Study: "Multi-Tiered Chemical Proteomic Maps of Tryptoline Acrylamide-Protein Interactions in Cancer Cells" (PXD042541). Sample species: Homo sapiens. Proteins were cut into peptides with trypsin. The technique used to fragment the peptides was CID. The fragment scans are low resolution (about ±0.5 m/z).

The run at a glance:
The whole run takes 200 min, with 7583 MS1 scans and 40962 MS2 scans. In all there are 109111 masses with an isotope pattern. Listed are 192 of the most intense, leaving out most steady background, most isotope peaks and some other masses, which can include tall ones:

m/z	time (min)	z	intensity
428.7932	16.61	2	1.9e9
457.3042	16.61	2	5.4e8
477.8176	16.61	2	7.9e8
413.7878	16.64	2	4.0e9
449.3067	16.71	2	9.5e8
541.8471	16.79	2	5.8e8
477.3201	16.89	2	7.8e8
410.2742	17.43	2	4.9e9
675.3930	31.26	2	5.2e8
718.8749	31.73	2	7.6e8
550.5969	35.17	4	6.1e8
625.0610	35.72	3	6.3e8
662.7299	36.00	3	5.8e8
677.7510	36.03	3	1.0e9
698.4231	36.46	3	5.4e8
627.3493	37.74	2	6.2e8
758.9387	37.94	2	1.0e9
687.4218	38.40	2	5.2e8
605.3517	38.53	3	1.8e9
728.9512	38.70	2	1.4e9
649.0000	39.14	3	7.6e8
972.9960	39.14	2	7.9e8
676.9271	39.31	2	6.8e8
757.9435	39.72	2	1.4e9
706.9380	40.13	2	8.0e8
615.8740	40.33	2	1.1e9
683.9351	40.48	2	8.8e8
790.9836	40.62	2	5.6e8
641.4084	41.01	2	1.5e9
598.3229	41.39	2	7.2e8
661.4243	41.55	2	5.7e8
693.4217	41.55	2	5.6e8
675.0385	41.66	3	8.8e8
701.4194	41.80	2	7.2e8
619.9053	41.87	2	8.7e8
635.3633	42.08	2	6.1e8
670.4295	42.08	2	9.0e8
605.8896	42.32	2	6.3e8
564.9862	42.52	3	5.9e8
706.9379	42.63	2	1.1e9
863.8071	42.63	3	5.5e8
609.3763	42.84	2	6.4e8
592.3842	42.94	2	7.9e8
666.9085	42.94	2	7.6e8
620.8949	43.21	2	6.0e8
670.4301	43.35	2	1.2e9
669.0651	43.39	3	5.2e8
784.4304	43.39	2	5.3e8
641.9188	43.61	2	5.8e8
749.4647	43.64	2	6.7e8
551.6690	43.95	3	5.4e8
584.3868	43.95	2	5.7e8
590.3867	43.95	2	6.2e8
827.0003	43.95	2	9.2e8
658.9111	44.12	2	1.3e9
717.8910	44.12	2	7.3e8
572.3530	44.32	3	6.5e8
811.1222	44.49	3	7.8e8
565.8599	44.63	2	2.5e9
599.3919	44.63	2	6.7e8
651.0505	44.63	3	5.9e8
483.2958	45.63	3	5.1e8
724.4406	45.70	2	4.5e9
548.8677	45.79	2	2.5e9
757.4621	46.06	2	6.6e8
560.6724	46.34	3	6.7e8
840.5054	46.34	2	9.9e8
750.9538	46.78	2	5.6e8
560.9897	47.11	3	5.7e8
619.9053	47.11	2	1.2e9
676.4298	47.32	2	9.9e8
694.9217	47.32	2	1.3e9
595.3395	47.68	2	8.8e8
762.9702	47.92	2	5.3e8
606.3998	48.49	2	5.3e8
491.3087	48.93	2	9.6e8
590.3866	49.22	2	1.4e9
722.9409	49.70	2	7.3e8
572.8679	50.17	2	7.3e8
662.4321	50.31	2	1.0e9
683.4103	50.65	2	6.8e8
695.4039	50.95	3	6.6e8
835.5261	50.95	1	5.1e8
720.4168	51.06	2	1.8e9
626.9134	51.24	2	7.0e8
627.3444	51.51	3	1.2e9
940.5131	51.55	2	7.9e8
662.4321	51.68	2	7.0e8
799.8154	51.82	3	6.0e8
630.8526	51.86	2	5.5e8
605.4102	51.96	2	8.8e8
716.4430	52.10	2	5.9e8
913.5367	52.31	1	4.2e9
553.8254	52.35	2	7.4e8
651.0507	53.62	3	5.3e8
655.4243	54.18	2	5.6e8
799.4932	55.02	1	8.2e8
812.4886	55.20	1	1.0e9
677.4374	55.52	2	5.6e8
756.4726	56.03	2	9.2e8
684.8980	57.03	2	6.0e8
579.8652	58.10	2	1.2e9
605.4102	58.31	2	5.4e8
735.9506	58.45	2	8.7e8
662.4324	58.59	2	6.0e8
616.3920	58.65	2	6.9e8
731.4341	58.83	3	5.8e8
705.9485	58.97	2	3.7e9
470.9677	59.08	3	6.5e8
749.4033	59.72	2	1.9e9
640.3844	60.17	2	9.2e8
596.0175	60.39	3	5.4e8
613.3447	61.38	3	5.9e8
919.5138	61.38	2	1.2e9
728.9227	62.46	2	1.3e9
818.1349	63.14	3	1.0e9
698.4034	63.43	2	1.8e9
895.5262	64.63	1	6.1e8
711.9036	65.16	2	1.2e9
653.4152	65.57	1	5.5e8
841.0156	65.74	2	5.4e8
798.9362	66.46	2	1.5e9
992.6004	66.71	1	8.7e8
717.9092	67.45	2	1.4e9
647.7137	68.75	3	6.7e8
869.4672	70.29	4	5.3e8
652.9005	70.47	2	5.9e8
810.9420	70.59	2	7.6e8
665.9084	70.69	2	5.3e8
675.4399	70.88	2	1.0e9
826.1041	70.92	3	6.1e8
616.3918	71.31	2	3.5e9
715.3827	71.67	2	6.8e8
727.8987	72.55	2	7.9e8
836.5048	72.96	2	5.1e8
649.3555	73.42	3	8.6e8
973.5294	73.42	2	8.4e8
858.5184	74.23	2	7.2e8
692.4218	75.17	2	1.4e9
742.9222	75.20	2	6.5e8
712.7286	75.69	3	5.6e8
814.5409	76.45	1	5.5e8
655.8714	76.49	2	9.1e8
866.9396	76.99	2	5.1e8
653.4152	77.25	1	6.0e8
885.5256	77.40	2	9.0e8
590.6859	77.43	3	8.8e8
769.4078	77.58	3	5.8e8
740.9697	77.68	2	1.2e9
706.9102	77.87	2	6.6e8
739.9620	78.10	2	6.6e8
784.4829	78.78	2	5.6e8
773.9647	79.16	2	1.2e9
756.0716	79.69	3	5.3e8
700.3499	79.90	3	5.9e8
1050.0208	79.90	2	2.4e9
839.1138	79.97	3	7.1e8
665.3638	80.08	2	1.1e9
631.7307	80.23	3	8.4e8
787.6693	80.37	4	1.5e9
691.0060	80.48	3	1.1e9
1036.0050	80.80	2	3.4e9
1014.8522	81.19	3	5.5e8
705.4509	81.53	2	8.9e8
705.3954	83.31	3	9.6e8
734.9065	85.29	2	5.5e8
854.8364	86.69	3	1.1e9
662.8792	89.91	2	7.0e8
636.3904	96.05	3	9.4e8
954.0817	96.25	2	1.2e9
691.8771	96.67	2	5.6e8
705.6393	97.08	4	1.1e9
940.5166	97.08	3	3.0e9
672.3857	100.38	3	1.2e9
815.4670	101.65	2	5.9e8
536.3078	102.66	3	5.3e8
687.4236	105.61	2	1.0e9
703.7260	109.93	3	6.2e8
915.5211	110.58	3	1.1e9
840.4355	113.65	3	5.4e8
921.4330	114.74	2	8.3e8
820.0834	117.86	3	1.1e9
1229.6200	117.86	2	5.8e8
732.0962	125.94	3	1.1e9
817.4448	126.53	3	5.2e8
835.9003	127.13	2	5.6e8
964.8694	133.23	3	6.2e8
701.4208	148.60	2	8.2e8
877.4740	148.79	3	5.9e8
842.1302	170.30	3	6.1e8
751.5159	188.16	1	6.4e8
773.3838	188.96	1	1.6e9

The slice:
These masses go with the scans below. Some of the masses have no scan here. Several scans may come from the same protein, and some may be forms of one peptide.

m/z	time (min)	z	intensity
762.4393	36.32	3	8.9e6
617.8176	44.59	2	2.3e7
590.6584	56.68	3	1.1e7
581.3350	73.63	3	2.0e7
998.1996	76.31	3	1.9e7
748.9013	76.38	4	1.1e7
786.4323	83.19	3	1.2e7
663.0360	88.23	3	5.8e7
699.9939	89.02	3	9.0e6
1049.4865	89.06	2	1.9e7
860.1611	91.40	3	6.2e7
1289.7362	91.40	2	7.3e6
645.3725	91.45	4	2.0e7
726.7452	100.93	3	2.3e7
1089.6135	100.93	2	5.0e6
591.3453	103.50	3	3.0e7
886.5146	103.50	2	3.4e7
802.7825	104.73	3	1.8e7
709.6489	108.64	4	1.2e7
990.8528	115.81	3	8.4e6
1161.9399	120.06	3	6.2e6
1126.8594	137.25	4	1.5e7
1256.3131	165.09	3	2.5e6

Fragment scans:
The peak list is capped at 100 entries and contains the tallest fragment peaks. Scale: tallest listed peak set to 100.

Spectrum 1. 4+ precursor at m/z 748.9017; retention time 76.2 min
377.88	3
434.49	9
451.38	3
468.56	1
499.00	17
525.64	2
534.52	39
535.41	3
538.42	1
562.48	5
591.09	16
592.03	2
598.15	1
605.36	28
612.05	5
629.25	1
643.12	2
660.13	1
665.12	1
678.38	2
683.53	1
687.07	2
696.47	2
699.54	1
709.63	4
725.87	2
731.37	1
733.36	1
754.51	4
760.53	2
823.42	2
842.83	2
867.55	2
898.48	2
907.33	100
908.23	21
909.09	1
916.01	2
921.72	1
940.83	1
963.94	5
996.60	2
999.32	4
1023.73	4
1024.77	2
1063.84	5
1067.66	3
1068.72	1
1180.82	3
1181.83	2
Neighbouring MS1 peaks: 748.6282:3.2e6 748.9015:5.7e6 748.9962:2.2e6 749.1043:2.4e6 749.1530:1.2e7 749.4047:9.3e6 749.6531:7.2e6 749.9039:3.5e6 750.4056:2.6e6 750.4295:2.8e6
Candidates:
  (tmtpro)-YSQAIEALPPDK(tmtpro)YGQNESFAR (0.90)
Source protein: Dual specificity protein kinase TTK (TTK, P33981)
Annotated peaks: 907.33 is y13(2+), 534.52 is b7(2+) or y11-H2O(3+), 605.36 is y13(3+), 499.00 is b6(2+), 591.09 is b8(2+), 434.49 is b5(2+), 963.94 is y14(2+), 1063.84 is y16(2+), 999.32 is y15(2+), 754.51 is b4, 709.63 is y16(3+), 1067.66 is b7, 1180.82 is b8, 842.83 is y20(3+), 1181.83 is b8 13C, 1068.72 is b7 13C

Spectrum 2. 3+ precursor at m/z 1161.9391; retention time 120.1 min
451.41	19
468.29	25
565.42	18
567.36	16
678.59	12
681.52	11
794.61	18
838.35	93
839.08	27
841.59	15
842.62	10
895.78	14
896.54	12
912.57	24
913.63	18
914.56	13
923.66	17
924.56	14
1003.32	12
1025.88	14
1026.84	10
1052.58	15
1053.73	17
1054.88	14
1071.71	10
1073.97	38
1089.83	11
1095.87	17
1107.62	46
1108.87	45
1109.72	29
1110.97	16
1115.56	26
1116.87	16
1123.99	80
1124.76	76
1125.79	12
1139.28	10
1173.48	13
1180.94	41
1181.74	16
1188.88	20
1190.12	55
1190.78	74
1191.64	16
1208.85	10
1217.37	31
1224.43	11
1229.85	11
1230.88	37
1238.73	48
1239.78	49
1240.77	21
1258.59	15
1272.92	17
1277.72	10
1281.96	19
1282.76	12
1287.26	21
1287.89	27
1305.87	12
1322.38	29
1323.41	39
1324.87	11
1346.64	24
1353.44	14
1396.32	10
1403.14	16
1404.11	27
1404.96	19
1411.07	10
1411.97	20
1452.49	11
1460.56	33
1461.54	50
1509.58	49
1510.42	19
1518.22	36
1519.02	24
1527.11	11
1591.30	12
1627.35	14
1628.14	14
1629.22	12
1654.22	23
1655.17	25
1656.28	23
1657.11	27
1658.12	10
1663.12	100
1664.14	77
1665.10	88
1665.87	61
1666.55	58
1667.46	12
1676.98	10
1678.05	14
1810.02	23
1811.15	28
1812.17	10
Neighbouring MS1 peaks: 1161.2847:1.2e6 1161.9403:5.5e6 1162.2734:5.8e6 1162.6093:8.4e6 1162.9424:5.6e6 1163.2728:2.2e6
Candidates:
  (tmtpro)-YVNLEEADNQTLDSYRNEIAYLNK(tmtpro) (0.99)
Source protein: Dual specificity protein kinase TTK (TTK, P33981)
Annotated peaks: 1123.99 is y16(2+), 1238.73 is b8, 1180.94 is y17(2+), 1460.56 is b22(2+), 1322.38 is b20(2+), 1811.15 is b13 13C, 839.08 is b12-H2O(2+), 468.29 is b1, 912.57 is y5, 1810.02 is b13, 451.41 is y1, 565.42 is y2, 794.61 is b4 or y10(2+), 913.63 is y5 13C, 923.66 is b5, 567.36 is b2, 1052.58 is b6, 841.59 is y4, 895.78 is y12(2+), 678.59 is y3, 681.52 is b3

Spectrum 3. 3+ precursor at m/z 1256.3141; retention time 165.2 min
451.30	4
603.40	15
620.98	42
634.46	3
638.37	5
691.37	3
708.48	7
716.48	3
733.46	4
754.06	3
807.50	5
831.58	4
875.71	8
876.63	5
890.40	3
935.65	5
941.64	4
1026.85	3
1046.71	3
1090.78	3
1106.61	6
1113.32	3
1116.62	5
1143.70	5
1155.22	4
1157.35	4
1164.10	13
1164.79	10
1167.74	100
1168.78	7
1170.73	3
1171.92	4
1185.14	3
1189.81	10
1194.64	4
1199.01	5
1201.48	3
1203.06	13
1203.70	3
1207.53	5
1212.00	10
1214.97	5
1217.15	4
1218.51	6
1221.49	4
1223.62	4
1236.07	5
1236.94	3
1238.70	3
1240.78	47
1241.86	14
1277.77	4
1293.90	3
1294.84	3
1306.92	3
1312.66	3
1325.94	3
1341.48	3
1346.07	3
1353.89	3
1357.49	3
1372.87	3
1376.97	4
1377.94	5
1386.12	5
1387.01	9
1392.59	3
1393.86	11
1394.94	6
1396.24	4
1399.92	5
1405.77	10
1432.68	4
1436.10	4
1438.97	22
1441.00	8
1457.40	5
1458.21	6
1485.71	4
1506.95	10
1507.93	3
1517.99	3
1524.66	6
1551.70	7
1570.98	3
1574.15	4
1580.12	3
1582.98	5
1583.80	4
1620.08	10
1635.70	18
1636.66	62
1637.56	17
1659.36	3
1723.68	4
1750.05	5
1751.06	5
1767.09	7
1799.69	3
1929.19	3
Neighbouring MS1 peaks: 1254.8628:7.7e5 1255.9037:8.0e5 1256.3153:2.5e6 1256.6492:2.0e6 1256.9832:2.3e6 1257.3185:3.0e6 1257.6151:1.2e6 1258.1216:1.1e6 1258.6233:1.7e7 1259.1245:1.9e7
Candidates:
  (tmtpro)-NSQVGSDNSSILLFDSTQESLPPSQDIPAIFR (0.90)
Source protein: Zinc finger protein 280C (ZNF280C, Q8ND82)
Annotated peaks: 1240.78 is y11, 620.98 is y11(2+), 603.40 is y5, 1241.86 is y11 13C, 1164.10 is b19(2+), 1393.86 is b11, 1620.08 is b13, 1506.95 is b12, 1441.00 is y13, 1767.09 is b14, 1106.61 is b8, 1394.94 is b11 13C, 1582.98 is b27(2+), 1751.06 is b14-NH3 13C, 1750.05 is b14-NH3, 1143.70 is y10, 831.58 is y7, 1353.89 is y12, 1507.93 is b12 13C, 634.46 is b3, 1046.71 is y9

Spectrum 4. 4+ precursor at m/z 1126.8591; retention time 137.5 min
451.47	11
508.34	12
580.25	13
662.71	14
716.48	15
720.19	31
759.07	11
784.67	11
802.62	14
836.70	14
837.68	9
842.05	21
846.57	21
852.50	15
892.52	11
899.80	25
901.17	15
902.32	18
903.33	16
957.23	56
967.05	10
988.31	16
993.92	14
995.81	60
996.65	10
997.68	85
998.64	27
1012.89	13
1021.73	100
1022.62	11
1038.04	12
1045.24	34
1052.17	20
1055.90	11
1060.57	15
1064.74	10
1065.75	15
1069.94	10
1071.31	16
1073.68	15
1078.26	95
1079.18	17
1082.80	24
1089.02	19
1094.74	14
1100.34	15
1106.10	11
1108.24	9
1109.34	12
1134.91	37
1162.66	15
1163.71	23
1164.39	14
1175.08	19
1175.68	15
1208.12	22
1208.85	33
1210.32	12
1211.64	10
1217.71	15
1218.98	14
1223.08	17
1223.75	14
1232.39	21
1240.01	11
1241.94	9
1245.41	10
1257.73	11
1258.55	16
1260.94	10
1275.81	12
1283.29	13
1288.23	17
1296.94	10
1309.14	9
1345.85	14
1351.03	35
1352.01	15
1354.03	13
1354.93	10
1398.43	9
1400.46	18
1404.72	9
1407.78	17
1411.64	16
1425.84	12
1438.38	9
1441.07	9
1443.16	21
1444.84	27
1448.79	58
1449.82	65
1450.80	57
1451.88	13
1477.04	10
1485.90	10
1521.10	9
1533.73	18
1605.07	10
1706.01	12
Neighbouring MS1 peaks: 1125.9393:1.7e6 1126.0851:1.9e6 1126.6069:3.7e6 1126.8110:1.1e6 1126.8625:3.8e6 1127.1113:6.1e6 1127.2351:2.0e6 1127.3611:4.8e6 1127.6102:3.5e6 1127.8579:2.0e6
Candidates:
  (tmtpro)-K(tmtpro)VEETQDEDDDELIFVGEISSSK(tmtpro)PAISNILNR with an M+1 precursor (0.55)
Source protein: Zinc finger protein 280C (ZNF280C, Q8ND82), if the peptide is right
Annotated peaks: 1021.73 is b12(2+), 1078.26 is b13(2+), 997.68 is y9, 995.81 is y16(2+), 957.23 is b11(2+), 1134.91 is b14(2+), 1351.03 is b18(2+), 1045.24 is y17(2+), 720.19 is b7(2+), 998.64 is y9 13C, 1208.12 is b15(2+), 842.05 is b9(2+), 1175.08 is y19(2+), 716.48 is y6, 836.70 is b2, 802.62 is y12(2+), 1094.74 is b4, 1354.03 is y22(2+), 759.07 is y11(2+), 784.67 is b8(2+), 1257.73 is b16(2+), 837.68 is b2 13C

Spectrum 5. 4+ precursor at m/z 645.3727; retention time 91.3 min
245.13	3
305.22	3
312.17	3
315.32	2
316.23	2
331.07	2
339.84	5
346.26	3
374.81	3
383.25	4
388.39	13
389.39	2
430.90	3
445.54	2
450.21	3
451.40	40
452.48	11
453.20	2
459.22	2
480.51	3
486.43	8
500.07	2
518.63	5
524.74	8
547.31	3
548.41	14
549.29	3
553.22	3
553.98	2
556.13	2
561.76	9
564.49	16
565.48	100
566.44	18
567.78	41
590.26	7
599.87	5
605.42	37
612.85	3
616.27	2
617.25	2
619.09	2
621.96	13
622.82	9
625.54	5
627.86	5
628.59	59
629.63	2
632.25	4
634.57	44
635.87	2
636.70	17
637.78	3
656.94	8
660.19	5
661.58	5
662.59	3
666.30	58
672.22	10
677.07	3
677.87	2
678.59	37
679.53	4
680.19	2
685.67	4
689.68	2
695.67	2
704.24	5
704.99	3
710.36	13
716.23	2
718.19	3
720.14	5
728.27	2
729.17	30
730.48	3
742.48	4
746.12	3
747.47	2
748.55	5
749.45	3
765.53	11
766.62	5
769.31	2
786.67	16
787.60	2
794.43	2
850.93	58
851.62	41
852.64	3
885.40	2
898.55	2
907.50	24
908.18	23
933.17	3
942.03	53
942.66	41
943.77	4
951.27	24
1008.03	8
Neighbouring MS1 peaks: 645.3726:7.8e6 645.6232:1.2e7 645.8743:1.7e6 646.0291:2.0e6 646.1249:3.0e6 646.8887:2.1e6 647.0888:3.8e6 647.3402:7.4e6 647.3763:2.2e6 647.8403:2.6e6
Candidates:
  (tmtpro)-FK(tmtpro)NEDLTDELSLNK(tmtpro) (0.99)
Source protein: Dual specificity protein kinase TTK (TTK, P33981)
Annotated peaks: 565.48 is y2, 850.93 is b9(2+), 451.40 is y1, 678.59 is y3, 729.17 is b7(2+), 907.50 is b10(2+), 951.27 is b11(2+), 566.44 is y2 13C, 786.67 is b8(2+), 564.49 is b4(2+), 548.41 is y2-NH3, 621.96 is b5(2+), 765.53 is y4, 561.76 is y7(2+), 766.62 is y4 13C, 679.53 is y3 13C, 549.29 is y2-NH3 13C

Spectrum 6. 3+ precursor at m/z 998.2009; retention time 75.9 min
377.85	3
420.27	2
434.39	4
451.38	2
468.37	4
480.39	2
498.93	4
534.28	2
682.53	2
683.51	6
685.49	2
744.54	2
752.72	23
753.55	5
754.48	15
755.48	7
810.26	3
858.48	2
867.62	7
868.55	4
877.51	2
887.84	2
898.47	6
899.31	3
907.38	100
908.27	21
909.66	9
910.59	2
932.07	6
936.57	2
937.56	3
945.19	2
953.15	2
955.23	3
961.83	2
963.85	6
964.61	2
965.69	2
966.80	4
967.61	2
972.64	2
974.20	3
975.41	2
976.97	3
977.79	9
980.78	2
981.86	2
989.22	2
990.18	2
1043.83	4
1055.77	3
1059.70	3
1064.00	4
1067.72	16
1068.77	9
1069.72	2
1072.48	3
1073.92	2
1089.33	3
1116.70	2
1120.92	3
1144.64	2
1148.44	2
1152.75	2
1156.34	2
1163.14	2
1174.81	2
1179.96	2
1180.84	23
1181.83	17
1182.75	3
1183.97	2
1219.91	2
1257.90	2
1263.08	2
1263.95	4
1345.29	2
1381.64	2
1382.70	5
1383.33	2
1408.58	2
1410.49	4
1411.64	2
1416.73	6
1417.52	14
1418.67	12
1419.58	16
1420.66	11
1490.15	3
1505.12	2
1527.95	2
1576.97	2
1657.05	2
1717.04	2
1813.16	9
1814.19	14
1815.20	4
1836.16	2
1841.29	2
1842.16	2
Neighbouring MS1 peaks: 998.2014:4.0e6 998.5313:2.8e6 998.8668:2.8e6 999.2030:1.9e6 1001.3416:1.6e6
Same neutral mass as scan 1, in a different charge state and at about the same time. Shared peaks include that scan's b4, b7, b8, y13(2+), y14(2+) and y16(2+).
Candidates:
  (tmtpro)-YSQAIEALPPDK(tmtpro)YGQNESFAR (0.99)
Source protein: Dual specificity protein kinase TTK (TTK, P33981)
Annotated peaks: 907.38 is y13(2+), 1180.84 is b8, 752.72 is y10(2+), 1181.83 is b8 13C, 1067.72 is b7, 754.48 is b4, 1068.77 is b7 13C, 1813.16 is y13, 867.62 is b5, 755.48 is b4 13C, 963.85 is y14(2+), 683.51 is b3, 1064.00 is y16(2+), 868.55 is b5 13C, 468.37 is b1, 810.26 is y11(2+), 1219.91 is y19(2+)

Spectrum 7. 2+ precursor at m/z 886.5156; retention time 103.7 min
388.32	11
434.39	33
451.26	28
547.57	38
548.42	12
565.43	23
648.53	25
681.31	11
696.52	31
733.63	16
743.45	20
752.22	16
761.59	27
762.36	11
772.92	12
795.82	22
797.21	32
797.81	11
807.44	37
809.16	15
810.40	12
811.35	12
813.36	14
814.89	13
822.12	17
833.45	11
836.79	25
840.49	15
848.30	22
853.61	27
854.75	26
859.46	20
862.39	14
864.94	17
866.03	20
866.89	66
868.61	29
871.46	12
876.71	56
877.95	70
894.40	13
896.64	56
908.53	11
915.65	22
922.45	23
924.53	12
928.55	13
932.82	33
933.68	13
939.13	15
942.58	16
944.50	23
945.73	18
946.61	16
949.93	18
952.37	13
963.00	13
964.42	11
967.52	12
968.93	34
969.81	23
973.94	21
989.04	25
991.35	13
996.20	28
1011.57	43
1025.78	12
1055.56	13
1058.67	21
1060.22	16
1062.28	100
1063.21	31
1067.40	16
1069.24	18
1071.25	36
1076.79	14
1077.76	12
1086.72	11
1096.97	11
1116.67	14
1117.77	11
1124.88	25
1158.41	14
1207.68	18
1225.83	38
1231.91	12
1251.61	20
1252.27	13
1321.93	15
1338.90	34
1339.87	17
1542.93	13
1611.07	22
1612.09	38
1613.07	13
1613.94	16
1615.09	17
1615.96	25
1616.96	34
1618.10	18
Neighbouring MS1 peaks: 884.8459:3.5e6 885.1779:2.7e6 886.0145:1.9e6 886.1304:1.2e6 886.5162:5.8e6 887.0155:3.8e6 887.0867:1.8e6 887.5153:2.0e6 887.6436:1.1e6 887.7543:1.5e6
Candidates:
  (tmtpro)-ELTIDSIMNK(tmtpro) (0.99)
Source protein: Dual specificity protein kinase TTK (TTK, P33981)
Annotated peaks: 877.95 is p-H2O(2+), 876.71 is b5, 896.64 is y5, 1011.57 is y6, 547.57 is b2 or y2-H2O, 1225.83 is y8, 1338.90 is y9, 434.39 is b1, 696.52 is y3, 761.59 is b4, 648.53 is b3, 1124.88 is y7, 565.43 is y2, 1058.67 is b7-H2O, 1207.68 is b8, 1339.87 is y9 13C, 733.63 is a4, 1321.93 is b9 or y9-NH3, 1076.79 is b7

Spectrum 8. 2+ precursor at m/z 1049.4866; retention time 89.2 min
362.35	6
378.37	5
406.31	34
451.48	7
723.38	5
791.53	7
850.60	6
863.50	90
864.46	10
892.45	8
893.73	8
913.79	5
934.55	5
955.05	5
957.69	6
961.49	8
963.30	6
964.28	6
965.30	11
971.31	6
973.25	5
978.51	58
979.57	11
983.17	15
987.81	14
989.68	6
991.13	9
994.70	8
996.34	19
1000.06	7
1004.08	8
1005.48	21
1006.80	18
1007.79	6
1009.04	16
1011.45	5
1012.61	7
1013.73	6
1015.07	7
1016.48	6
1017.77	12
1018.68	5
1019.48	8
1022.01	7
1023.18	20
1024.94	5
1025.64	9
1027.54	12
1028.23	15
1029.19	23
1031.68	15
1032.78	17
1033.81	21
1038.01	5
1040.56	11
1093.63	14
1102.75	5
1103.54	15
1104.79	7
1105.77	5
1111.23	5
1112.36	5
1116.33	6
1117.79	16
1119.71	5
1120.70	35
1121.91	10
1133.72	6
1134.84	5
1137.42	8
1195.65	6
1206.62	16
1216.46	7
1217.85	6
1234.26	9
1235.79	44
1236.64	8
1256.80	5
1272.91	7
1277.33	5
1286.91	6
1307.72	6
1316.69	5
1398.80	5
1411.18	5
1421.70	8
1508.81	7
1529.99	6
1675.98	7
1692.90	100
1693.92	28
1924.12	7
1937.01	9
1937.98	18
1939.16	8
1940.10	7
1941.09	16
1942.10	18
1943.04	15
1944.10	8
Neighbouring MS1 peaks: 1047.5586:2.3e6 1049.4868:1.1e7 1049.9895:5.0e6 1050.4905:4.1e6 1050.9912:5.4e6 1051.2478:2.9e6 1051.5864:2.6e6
Candidates:
  (tmtpro)-TPSSNTLDDYMSC(cam)FR (0.99)
Source protein: Dual specificity protein kinase TTK (TTK, P33981)
Annotated peaks: 1692.90 is y14, 863.50 is y6, 978.51 is y7, 1235.79 is b9, 1120.70 is b8, 406.31 is b1, 1693.92 is y14 13C, 1206.62 is y9, 1093.63 is y8, 1040.56 is p-H2O(2+), 979.57 is y7 13C, 864.46 is y6 13C, 1236.64 is b9 13C, 1421.70 is y11, 892.45 is b6, 961.49 is y7-NH3, 791.53 is b5, 1508.81 is y12, 1307.72 is y10, 1217.85 is b9-H2O, 1102.75 is b8-H2O, 1398.80 is b10, 378.37 is a1

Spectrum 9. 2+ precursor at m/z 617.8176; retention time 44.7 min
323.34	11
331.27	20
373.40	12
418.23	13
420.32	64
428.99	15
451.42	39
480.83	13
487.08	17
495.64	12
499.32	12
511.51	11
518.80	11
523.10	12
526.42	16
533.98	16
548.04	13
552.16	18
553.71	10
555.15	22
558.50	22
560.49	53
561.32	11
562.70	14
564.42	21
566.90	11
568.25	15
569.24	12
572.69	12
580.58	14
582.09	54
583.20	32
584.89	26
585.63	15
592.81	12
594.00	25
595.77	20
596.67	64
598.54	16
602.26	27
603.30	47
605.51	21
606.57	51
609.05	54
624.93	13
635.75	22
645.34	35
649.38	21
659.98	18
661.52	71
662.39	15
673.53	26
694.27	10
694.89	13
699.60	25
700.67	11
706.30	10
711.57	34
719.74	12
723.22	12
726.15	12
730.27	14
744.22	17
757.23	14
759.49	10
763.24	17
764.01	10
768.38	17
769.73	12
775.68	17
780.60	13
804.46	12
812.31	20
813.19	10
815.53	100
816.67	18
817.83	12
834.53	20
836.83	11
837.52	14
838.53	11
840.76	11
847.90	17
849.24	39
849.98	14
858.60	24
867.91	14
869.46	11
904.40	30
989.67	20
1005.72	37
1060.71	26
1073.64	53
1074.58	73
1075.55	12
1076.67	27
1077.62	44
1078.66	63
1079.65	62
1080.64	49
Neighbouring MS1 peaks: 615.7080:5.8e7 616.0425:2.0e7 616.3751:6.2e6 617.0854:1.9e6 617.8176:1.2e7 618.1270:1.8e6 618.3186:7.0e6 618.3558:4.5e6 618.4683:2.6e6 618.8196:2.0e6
Candidates:
  (tmtpro)-DYFQMAR (0.90)
Source protein: Dual specificity protein kinase TTK (TTK, P33981)
Annotated peaks: 815.53 is y6, 420.32 is b1, 609.05 is p-H2O(2+), 1060.71 is b6, 858.60 is b4, 989.67 is b5, 816.67 is y6 13C, 730.27 is b3

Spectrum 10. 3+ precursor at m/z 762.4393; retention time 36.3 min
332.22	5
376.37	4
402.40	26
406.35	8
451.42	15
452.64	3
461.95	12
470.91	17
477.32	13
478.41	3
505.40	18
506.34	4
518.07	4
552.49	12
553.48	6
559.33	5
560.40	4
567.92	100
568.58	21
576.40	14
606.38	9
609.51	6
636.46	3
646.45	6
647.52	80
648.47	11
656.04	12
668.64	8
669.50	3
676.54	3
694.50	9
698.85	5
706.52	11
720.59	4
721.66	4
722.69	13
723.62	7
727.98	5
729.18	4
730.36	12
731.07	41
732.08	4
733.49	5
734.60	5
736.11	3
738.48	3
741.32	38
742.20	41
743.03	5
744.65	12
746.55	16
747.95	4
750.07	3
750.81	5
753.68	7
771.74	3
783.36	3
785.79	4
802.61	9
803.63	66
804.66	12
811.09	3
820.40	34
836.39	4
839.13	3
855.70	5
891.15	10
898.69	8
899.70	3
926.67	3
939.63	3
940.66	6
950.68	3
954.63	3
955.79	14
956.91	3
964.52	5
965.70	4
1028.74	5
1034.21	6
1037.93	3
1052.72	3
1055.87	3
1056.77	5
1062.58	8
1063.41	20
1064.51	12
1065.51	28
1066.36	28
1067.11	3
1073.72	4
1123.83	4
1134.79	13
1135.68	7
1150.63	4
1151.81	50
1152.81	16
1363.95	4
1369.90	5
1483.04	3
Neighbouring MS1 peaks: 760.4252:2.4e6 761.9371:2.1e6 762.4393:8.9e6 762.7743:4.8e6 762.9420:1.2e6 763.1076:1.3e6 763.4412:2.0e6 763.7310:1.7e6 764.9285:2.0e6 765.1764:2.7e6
Candidates:
  (tmtpro)-AEAAPPGPGVPPHPPGTK(tmtpro) (0.99)
Source protein: Microtubule organization protein AKNA (AKNA, Q7Z591)
Annotated peaks: 647.52 is b4, 803.63 is y5, 1151.81 is b10, 742.20 is b13(2+), 820.40 is y14(2+), 402.40 is y5(2+), 505.40 is b2, 470.91 is y6(2+), 1152.81 is b10 13C, 451.42 is y1, 955.79 is y17(2+), 576.40 is b3 or b10(2+), 1134.79 is y8, 804.66 is y5 13C, 552.49 is y2, 744.65 is b5, 706.52 is y4, 648.47 is b4 13C, 891.15 is y16(2+), 694.50 is y11(2+), 898.69 is b7, 1135.68 is y8 13C, 609.51 is y3, 553.48 is y2 13C, 940.66 is y6, 1369.90 is y11-H2O, 855.70 is y15(2+), 376.37 is b1, 506.34 is b2 13C, 1483.04 is b13, 899.70 is b7 13C, 1052.72 is b9, 771.74 is y13(2+), 839.13 is b15(2+)

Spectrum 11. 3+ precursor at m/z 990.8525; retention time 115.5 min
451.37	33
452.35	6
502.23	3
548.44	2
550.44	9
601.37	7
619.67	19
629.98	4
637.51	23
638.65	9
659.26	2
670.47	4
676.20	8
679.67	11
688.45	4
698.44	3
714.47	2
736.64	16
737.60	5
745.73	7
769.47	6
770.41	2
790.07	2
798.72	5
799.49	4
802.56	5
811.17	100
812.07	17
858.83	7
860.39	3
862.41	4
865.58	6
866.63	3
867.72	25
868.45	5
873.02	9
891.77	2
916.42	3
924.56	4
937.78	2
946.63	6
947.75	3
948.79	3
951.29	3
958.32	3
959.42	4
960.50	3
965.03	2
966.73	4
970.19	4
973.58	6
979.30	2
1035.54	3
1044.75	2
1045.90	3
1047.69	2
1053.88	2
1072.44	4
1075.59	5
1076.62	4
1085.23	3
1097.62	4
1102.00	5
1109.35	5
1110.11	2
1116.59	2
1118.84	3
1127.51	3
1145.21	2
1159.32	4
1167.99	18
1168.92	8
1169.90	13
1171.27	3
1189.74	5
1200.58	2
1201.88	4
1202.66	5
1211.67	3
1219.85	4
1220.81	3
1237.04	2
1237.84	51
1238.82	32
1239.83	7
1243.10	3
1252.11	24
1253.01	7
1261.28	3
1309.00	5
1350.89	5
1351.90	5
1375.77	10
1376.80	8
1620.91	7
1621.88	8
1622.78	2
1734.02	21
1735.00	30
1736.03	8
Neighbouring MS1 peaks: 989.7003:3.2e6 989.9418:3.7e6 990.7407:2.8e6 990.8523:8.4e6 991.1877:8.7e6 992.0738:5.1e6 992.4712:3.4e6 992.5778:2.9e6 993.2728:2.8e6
Candidates:
  (tmtpro)-ETYTFENSVNMLPSSTEVSVK(tmtpro) (0.99)
Source protein: Centromere protein C (CENPC, Q03188)
Annotated peaks: 811.17 is b11(2+), 1237.84 is y9, 451.37 is y1, 1238.82 is y9 13C, 867.72 is b12(2+), 637.51 is y3, 1734.02 is b12, 619.67 is y9(2+), 1167.99 is b18(2+), 736.64 is y4, 1375.77 is b9, 638.65 is y3 13C, 550.44 is y2, 1376.80 is b9 13C, 1621.88 is b11 13C, 1620.91 is b11, 946.63 is b5, 452.35 is y1 13C, 865.58 is y5, 798.72 is y12(2+), 737.60 is y4 13C, 1075.59 is b6, 1350.89 is y10, 1189.74 is b7, 966.73 is y6, 670.47 is a3, 947.75 is b5 13C, 866.63 is y5 13C, 698.44 is b3, 891.77 is y14(2+)

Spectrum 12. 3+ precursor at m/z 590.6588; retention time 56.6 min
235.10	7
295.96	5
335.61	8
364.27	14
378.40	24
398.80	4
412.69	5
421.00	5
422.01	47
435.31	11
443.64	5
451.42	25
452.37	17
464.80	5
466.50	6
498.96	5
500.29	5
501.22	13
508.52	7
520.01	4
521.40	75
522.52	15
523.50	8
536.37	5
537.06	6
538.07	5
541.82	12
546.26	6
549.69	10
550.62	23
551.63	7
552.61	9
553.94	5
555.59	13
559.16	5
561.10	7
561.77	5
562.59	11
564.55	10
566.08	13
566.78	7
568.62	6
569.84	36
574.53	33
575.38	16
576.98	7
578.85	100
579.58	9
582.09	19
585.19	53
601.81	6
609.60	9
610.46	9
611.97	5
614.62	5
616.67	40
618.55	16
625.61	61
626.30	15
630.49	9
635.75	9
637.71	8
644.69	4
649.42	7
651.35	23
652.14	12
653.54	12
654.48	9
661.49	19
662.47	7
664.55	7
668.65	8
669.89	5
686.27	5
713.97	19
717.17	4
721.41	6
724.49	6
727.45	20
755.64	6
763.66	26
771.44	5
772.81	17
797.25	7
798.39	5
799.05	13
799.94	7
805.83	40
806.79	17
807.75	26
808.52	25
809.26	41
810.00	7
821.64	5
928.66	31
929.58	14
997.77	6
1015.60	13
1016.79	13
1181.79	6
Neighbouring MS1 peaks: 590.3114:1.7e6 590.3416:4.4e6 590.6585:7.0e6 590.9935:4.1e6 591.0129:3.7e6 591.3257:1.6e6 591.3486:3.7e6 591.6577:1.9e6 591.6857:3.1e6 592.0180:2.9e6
Candidates:
  (tmtpro)-SEPHSPGIPEIFR (0.99)
Source protein: Zinc finger protein 280C (ZNF280C, Q8ND82)
Annotated peaks: 521.40 is b2, 625.61 is y11(2+), 422.01 is b5(2+), 928.66 is y8, 378.40 is b4(2+), 727.45 is a4, 661.49 is y5, 618.55 is b3, 522.52 is b2 13C, 929.58 is y8 13C, 364.27 is a1, 1015.60 is y9, 555.59 is b8(2+), 435.31 is y3, 564.55 is y4, 668.65 is b10(2+), 662.47 is y5 13C, 576.98 is y10(2+), 508.52 is y9(2+), 755.64 is b4, 498.96 is b7(2+)

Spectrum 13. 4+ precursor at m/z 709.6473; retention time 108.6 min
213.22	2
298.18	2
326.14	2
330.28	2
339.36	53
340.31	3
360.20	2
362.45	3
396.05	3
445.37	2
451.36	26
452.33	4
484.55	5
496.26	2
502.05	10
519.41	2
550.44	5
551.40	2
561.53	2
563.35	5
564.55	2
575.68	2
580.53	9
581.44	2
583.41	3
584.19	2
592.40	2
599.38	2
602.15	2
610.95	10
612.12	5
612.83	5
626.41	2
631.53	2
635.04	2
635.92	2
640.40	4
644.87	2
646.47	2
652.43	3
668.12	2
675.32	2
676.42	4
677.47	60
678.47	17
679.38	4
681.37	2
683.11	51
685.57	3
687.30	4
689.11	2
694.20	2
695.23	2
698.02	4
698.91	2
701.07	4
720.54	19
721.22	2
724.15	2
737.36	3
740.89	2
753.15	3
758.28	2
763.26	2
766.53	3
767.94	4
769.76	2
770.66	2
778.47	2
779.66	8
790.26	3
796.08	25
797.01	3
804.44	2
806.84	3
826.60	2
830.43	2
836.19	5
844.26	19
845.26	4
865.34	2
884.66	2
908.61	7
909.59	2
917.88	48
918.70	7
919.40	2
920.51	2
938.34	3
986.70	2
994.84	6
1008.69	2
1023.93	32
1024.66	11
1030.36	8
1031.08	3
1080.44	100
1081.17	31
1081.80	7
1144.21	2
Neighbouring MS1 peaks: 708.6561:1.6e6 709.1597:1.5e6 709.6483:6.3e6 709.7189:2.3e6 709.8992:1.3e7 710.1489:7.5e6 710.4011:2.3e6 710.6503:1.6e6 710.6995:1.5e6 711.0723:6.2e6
Candidates:
  (tmtpro)-LHAIIDPNHEIEFPDIPEK(tmtpro) (0.95)
Source protein: Dual specificity protein kinase TTK (TTK, P33981)
Annotated peaks: 1080.44 is b16(2+), 677.47 is y3, 339.36 is y3(2+), 683.11 is b15(3+), 917.88 is b13(2+), 1023.93 is b15(2+), 451.36 is y1, 796.08 is b18(3+), 720.54 is b16(3+), 844.26 is b12(2+), 678.47 is y3 13C, 502.05 is y6(2+), 580.53 is y2, 779.66 is b11(2+), 452.33 is y1 13C, 581.44 is y2 13C, 626.41 is b3

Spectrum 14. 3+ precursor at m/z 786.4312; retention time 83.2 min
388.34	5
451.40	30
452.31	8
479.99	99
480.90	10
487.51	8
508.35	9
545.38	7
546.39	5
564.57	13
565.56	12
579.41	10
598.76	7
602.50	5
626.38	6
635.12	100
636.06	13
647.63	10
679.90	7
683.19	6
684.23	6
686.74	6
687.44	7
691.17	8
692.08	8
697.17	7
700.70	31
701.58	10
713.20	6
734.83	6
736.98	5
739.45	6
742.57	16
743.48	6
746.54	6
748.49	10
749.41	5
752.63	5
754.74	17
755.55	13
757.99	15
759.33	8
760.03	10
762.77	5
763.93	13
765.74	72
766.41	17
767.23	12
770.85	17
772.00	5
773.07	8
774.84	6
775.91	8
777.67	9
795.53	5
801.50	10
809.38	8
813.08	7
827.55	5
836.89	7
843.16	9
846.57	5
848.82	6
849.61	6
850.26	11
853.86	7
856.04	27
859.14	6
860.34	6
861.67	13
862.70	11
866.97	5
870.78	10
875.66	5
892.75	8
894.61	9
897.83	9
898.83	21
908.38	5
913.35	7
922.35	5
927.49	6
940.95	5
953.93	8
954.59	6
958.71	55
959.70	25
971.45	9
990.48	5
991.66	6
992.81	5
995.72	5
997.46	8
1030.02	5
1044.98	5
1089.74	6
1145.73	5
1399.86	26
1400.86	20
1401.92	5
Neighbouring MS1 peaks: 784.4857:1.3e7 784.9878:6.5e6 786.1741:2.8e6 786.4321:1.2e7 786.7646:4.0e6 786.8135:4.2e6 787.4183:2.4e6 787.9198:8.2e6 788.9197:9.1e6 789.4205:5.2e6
Candidates:
  (tmtpro)-DSQVGTVNYMPPEAIK(tmtpro) (0.99)
Source protein: Dual specificity protein kinase TTK (TTK, P33981)
Annotated peaks: 635.12 is b9(2+), 479.99 is y6(2+), 958.71 is y6, 700.70 is b10(2+), 451.40 is y1, 1399.86 is b10, 959.70 is y6 13C, 1400.86 is b10 13C, 861.67 is y5, 564.57 is y2, 897.83 is b14(2+), 452.31 is y1 13C, 892.75 is b6, 1089.74 is y7, 746.54 is y4-H2O, 991.66 is b7

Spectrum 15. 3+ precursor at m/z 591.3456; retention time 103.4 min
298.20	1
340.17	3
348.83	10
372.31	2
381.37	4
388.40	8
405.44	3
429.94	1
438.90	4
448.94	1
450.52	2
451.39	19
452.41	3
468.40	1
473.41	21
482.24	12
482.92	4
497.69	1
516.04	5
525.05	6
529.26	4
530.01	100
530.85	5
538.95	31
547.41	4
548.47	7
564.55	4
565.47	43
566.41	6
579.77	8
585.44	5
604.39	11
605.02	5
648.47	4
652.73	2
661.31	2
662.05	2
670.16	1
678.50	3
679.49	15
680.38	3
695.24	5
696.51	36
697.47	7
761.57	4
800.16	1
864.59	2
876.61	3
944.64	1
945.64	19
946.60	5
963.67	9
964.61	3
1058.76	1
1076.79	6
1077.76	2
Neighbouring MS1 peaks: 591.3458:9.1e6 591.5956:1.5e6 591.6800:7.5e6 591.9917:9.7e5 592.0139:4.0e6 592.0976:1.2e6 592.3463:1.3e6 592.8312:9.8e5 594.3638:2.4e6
Same neutral mass as scan 7, at another charge and at about the same time. The peaks in common include scan 7's b3, b4, b5, b7, y2 and y3.
Candidates:
  (tmtpro)-ELTIDSIMNK(tmtpro) (0.99)
Source protein: Dual specificity protein kinase TTK (TTK, P33981)
Annotated peaks: 530.01 is b7-H2O(2+), 565.47 is y2, 696.51 is y3, 538.95 is b7(2+), 473.41 is b6-H2O(2+), 945.64 is b6-H2O, 451.39 is y1, 679.49 is y3-NH3, 482.24 is b6(2+), 604.39 is b8(2+) or y8-H2O(2+), 348.83 is y3(2+), 963.67 is b6, 697.47 is y3 13C, 548.47 is y2-NH3, 566.41 is y2 13C, 1076.79 is b7, 946.60 is b6-H2O 13C, 438.90 is b5(2+), 761.57 is b4, 648.47 is b3, 876.61 is b5, 678.50 is y3-H2O, 680.38 is y3-NH3 13C, 405.44 is y4(2+), 452.41 is y1 13C, 964.61 is b6 13C, 1077.76 is b7 13C

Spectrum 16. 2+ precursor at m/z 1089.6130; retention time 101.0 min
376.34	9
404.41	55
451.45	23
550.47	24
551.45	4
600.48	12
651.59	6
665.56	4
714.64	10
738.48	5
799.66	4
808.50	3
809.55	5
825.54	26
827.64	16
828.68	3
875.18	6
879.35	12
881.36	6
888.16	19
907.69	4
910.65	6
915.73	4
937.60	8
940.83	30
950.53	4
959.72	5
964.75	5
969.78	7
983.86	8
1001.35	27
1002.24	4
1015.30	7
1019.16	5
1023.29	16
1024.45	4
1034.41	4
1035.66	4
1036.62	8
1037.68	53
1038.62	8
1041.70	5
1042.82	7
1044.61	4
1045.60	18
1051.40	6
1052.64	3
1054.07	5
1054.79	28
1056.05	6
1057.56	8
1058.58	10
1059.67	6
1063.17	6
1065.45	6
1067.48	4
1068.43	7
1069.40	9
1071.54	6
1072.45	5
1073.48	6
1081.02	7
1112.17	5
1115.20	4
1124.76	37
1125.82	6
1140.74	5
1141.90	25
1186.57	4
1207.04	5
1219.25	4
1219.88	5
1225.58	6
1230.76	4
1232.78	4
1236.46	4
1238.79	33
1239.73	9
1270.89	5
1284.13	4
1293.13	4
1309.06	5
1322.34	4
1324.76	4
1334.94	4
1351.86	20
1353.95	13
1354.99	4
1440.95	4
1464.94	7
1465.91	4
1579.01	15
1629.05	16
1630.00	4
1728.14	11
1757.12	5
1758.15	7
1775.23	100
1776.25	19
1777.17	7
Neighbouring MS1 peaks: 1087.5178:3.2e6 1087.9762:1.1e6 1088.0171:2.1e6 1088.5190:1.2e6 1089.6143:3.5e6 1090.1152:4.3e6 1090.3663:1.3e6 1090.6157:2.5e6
Candidates:
  (tmtpro)-VPVNLLNSPDC(cam)DVK(tmtpro) (0.99)
Source protein: Dual specificity protein kinase TTK (TTK, P33981)
Annotated peaks: 1775.23 is y13, 404.41 is b1, 1037.68 is y6, 1124.76 is y7, 1238.79 is y8, 940.83 is b6, 1054.79 is b7, 825.54 is y4, 1141.90 is b8, 550.47 is y2, 451.45 is y1, 1351.86 is y9, 1776.25 is y13 13C, 888.16 is y13(2+), 1629.05 is b12, 827.64 is b5, 1579.01 is y11, 1353.95 is b10, 600.48 is b3, 879.35 is y13-H2O(2+), 1728.14 is b13, 714.64 is b4, 376.34 is a1, 1239.73 is y8 13C, 1038.62 is y6 13C, 1758.15 is y13-NH3, 1464.94 is y10, 1125.82 is y7 13C, 1757.12 is y13-H2O, 665.56 is y3, 551.45 is y2 13C, 1630.00 is b12 13C, 1465.91 is y10 13C, 1354.99 is b10 13C, 799.66 is a5, 808.50 is y4-NH3, 828.68 is b5 13C

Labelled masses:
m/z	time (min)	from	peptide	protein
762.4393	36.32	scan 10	(tmtpro)-AEAAPPGPGVPPHPPGTK(tmtpro)	AKNA
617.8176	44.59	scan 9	(tmtpro)-DYFQMAR	TTK
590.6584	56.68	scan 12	(tmtpro)-SEPHSPGIPEIFR	ZNF280C
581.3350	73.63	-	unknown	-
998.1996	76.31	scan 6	(tmtpro)-YSQAIEALPPDK(tmtpro)YGQNESFAR	TTK
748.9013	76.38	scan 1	(tmtpro)-YSQAIEALPPDK(tmtpro)YGQNESFAR	TTK
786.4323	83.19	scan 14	(tmtpro)-DSQVGTVNYMPPEAIK(tmtpro)	TTK
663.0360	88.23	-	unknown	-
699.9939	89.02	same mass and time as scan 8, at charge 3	(tmtpro)-TPSSNTLDDYMSC(cam)FR	TTK
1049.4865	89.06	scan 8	(tmtpro)-TPSSNTLDDYMSC(cam)FR	TTK
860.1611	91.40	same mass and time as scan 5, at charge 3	(tmtpro)-FK(tmtpro)NEDLTDELSLNK(tmtpro)	TTK
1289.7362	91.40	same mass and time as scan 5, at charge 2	(tmtpro)-FK(tmtpro)NEDLTDELSLNK(tmtpro)	TTK
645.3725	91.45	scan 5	(tmtpro)-FK(tmtpro)NEDLTDELSLNK(tmtpro)	TTK
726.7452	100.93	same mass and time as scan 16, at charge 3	(tmtpro)-VPVNLLNSPDC(cam)DVK(tmtpro)	TTK
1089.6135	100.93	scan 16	(tmtpro)-VPVNLLNSPDC(cam)DVK(tmtpro)	TTK
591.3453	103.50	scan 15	(tmtpro)-ELTIDSIMNK(tmtpro)	TTK
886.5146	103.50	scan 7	(tmtpro)-ELTIDSIMNK(tmtpro)	TTK
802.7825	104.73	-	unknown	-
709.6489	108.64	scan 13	(tmtpro)-LHAIIDPNHEIEFPDIPEK(tmtpro)	TTK
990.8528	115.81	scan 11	(tmtpro)-ETYTFENSVNMLPSSTEVSVK(tmtpro)	CENPC
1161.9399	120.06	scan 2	(tmtpro)-YVNLEEADNQTLDSYRNEIAYLNK(tmtpro)	TTK
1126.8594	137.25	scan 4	(tmtpro)-K(tmtpro)VEETQDEDDDELIFVGEISSSK(tmtpro)PAISNILNR with an M+1 precursor (uncertain)	ZNF280C, if the peptide is right
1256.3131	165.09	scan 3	(tmtpro)-NSQVGSDNSSILLFDSTQESLPPSQDIPAIFR	ZNF280C

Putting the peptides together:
- Scans 1, 2, 5, 6, 7, 8, 9, 13, 14, 15 and 16: 9 peptides of Dual specificity protein kinase TTK (TTK, P33981). These scans cover residues 10-19, 27-40, 91-111, 130-136, 274-287, 453-467, 554-577, 681-696 and 744-762 of its 857 residues.
- Scans 3 and 12: 2 peptides of Zinc finger protein 280C (ZNF280C, Q8ND82). These scans cover residues 76-88 and 132-163 of its 737 residues. Scan 4 may belong here too.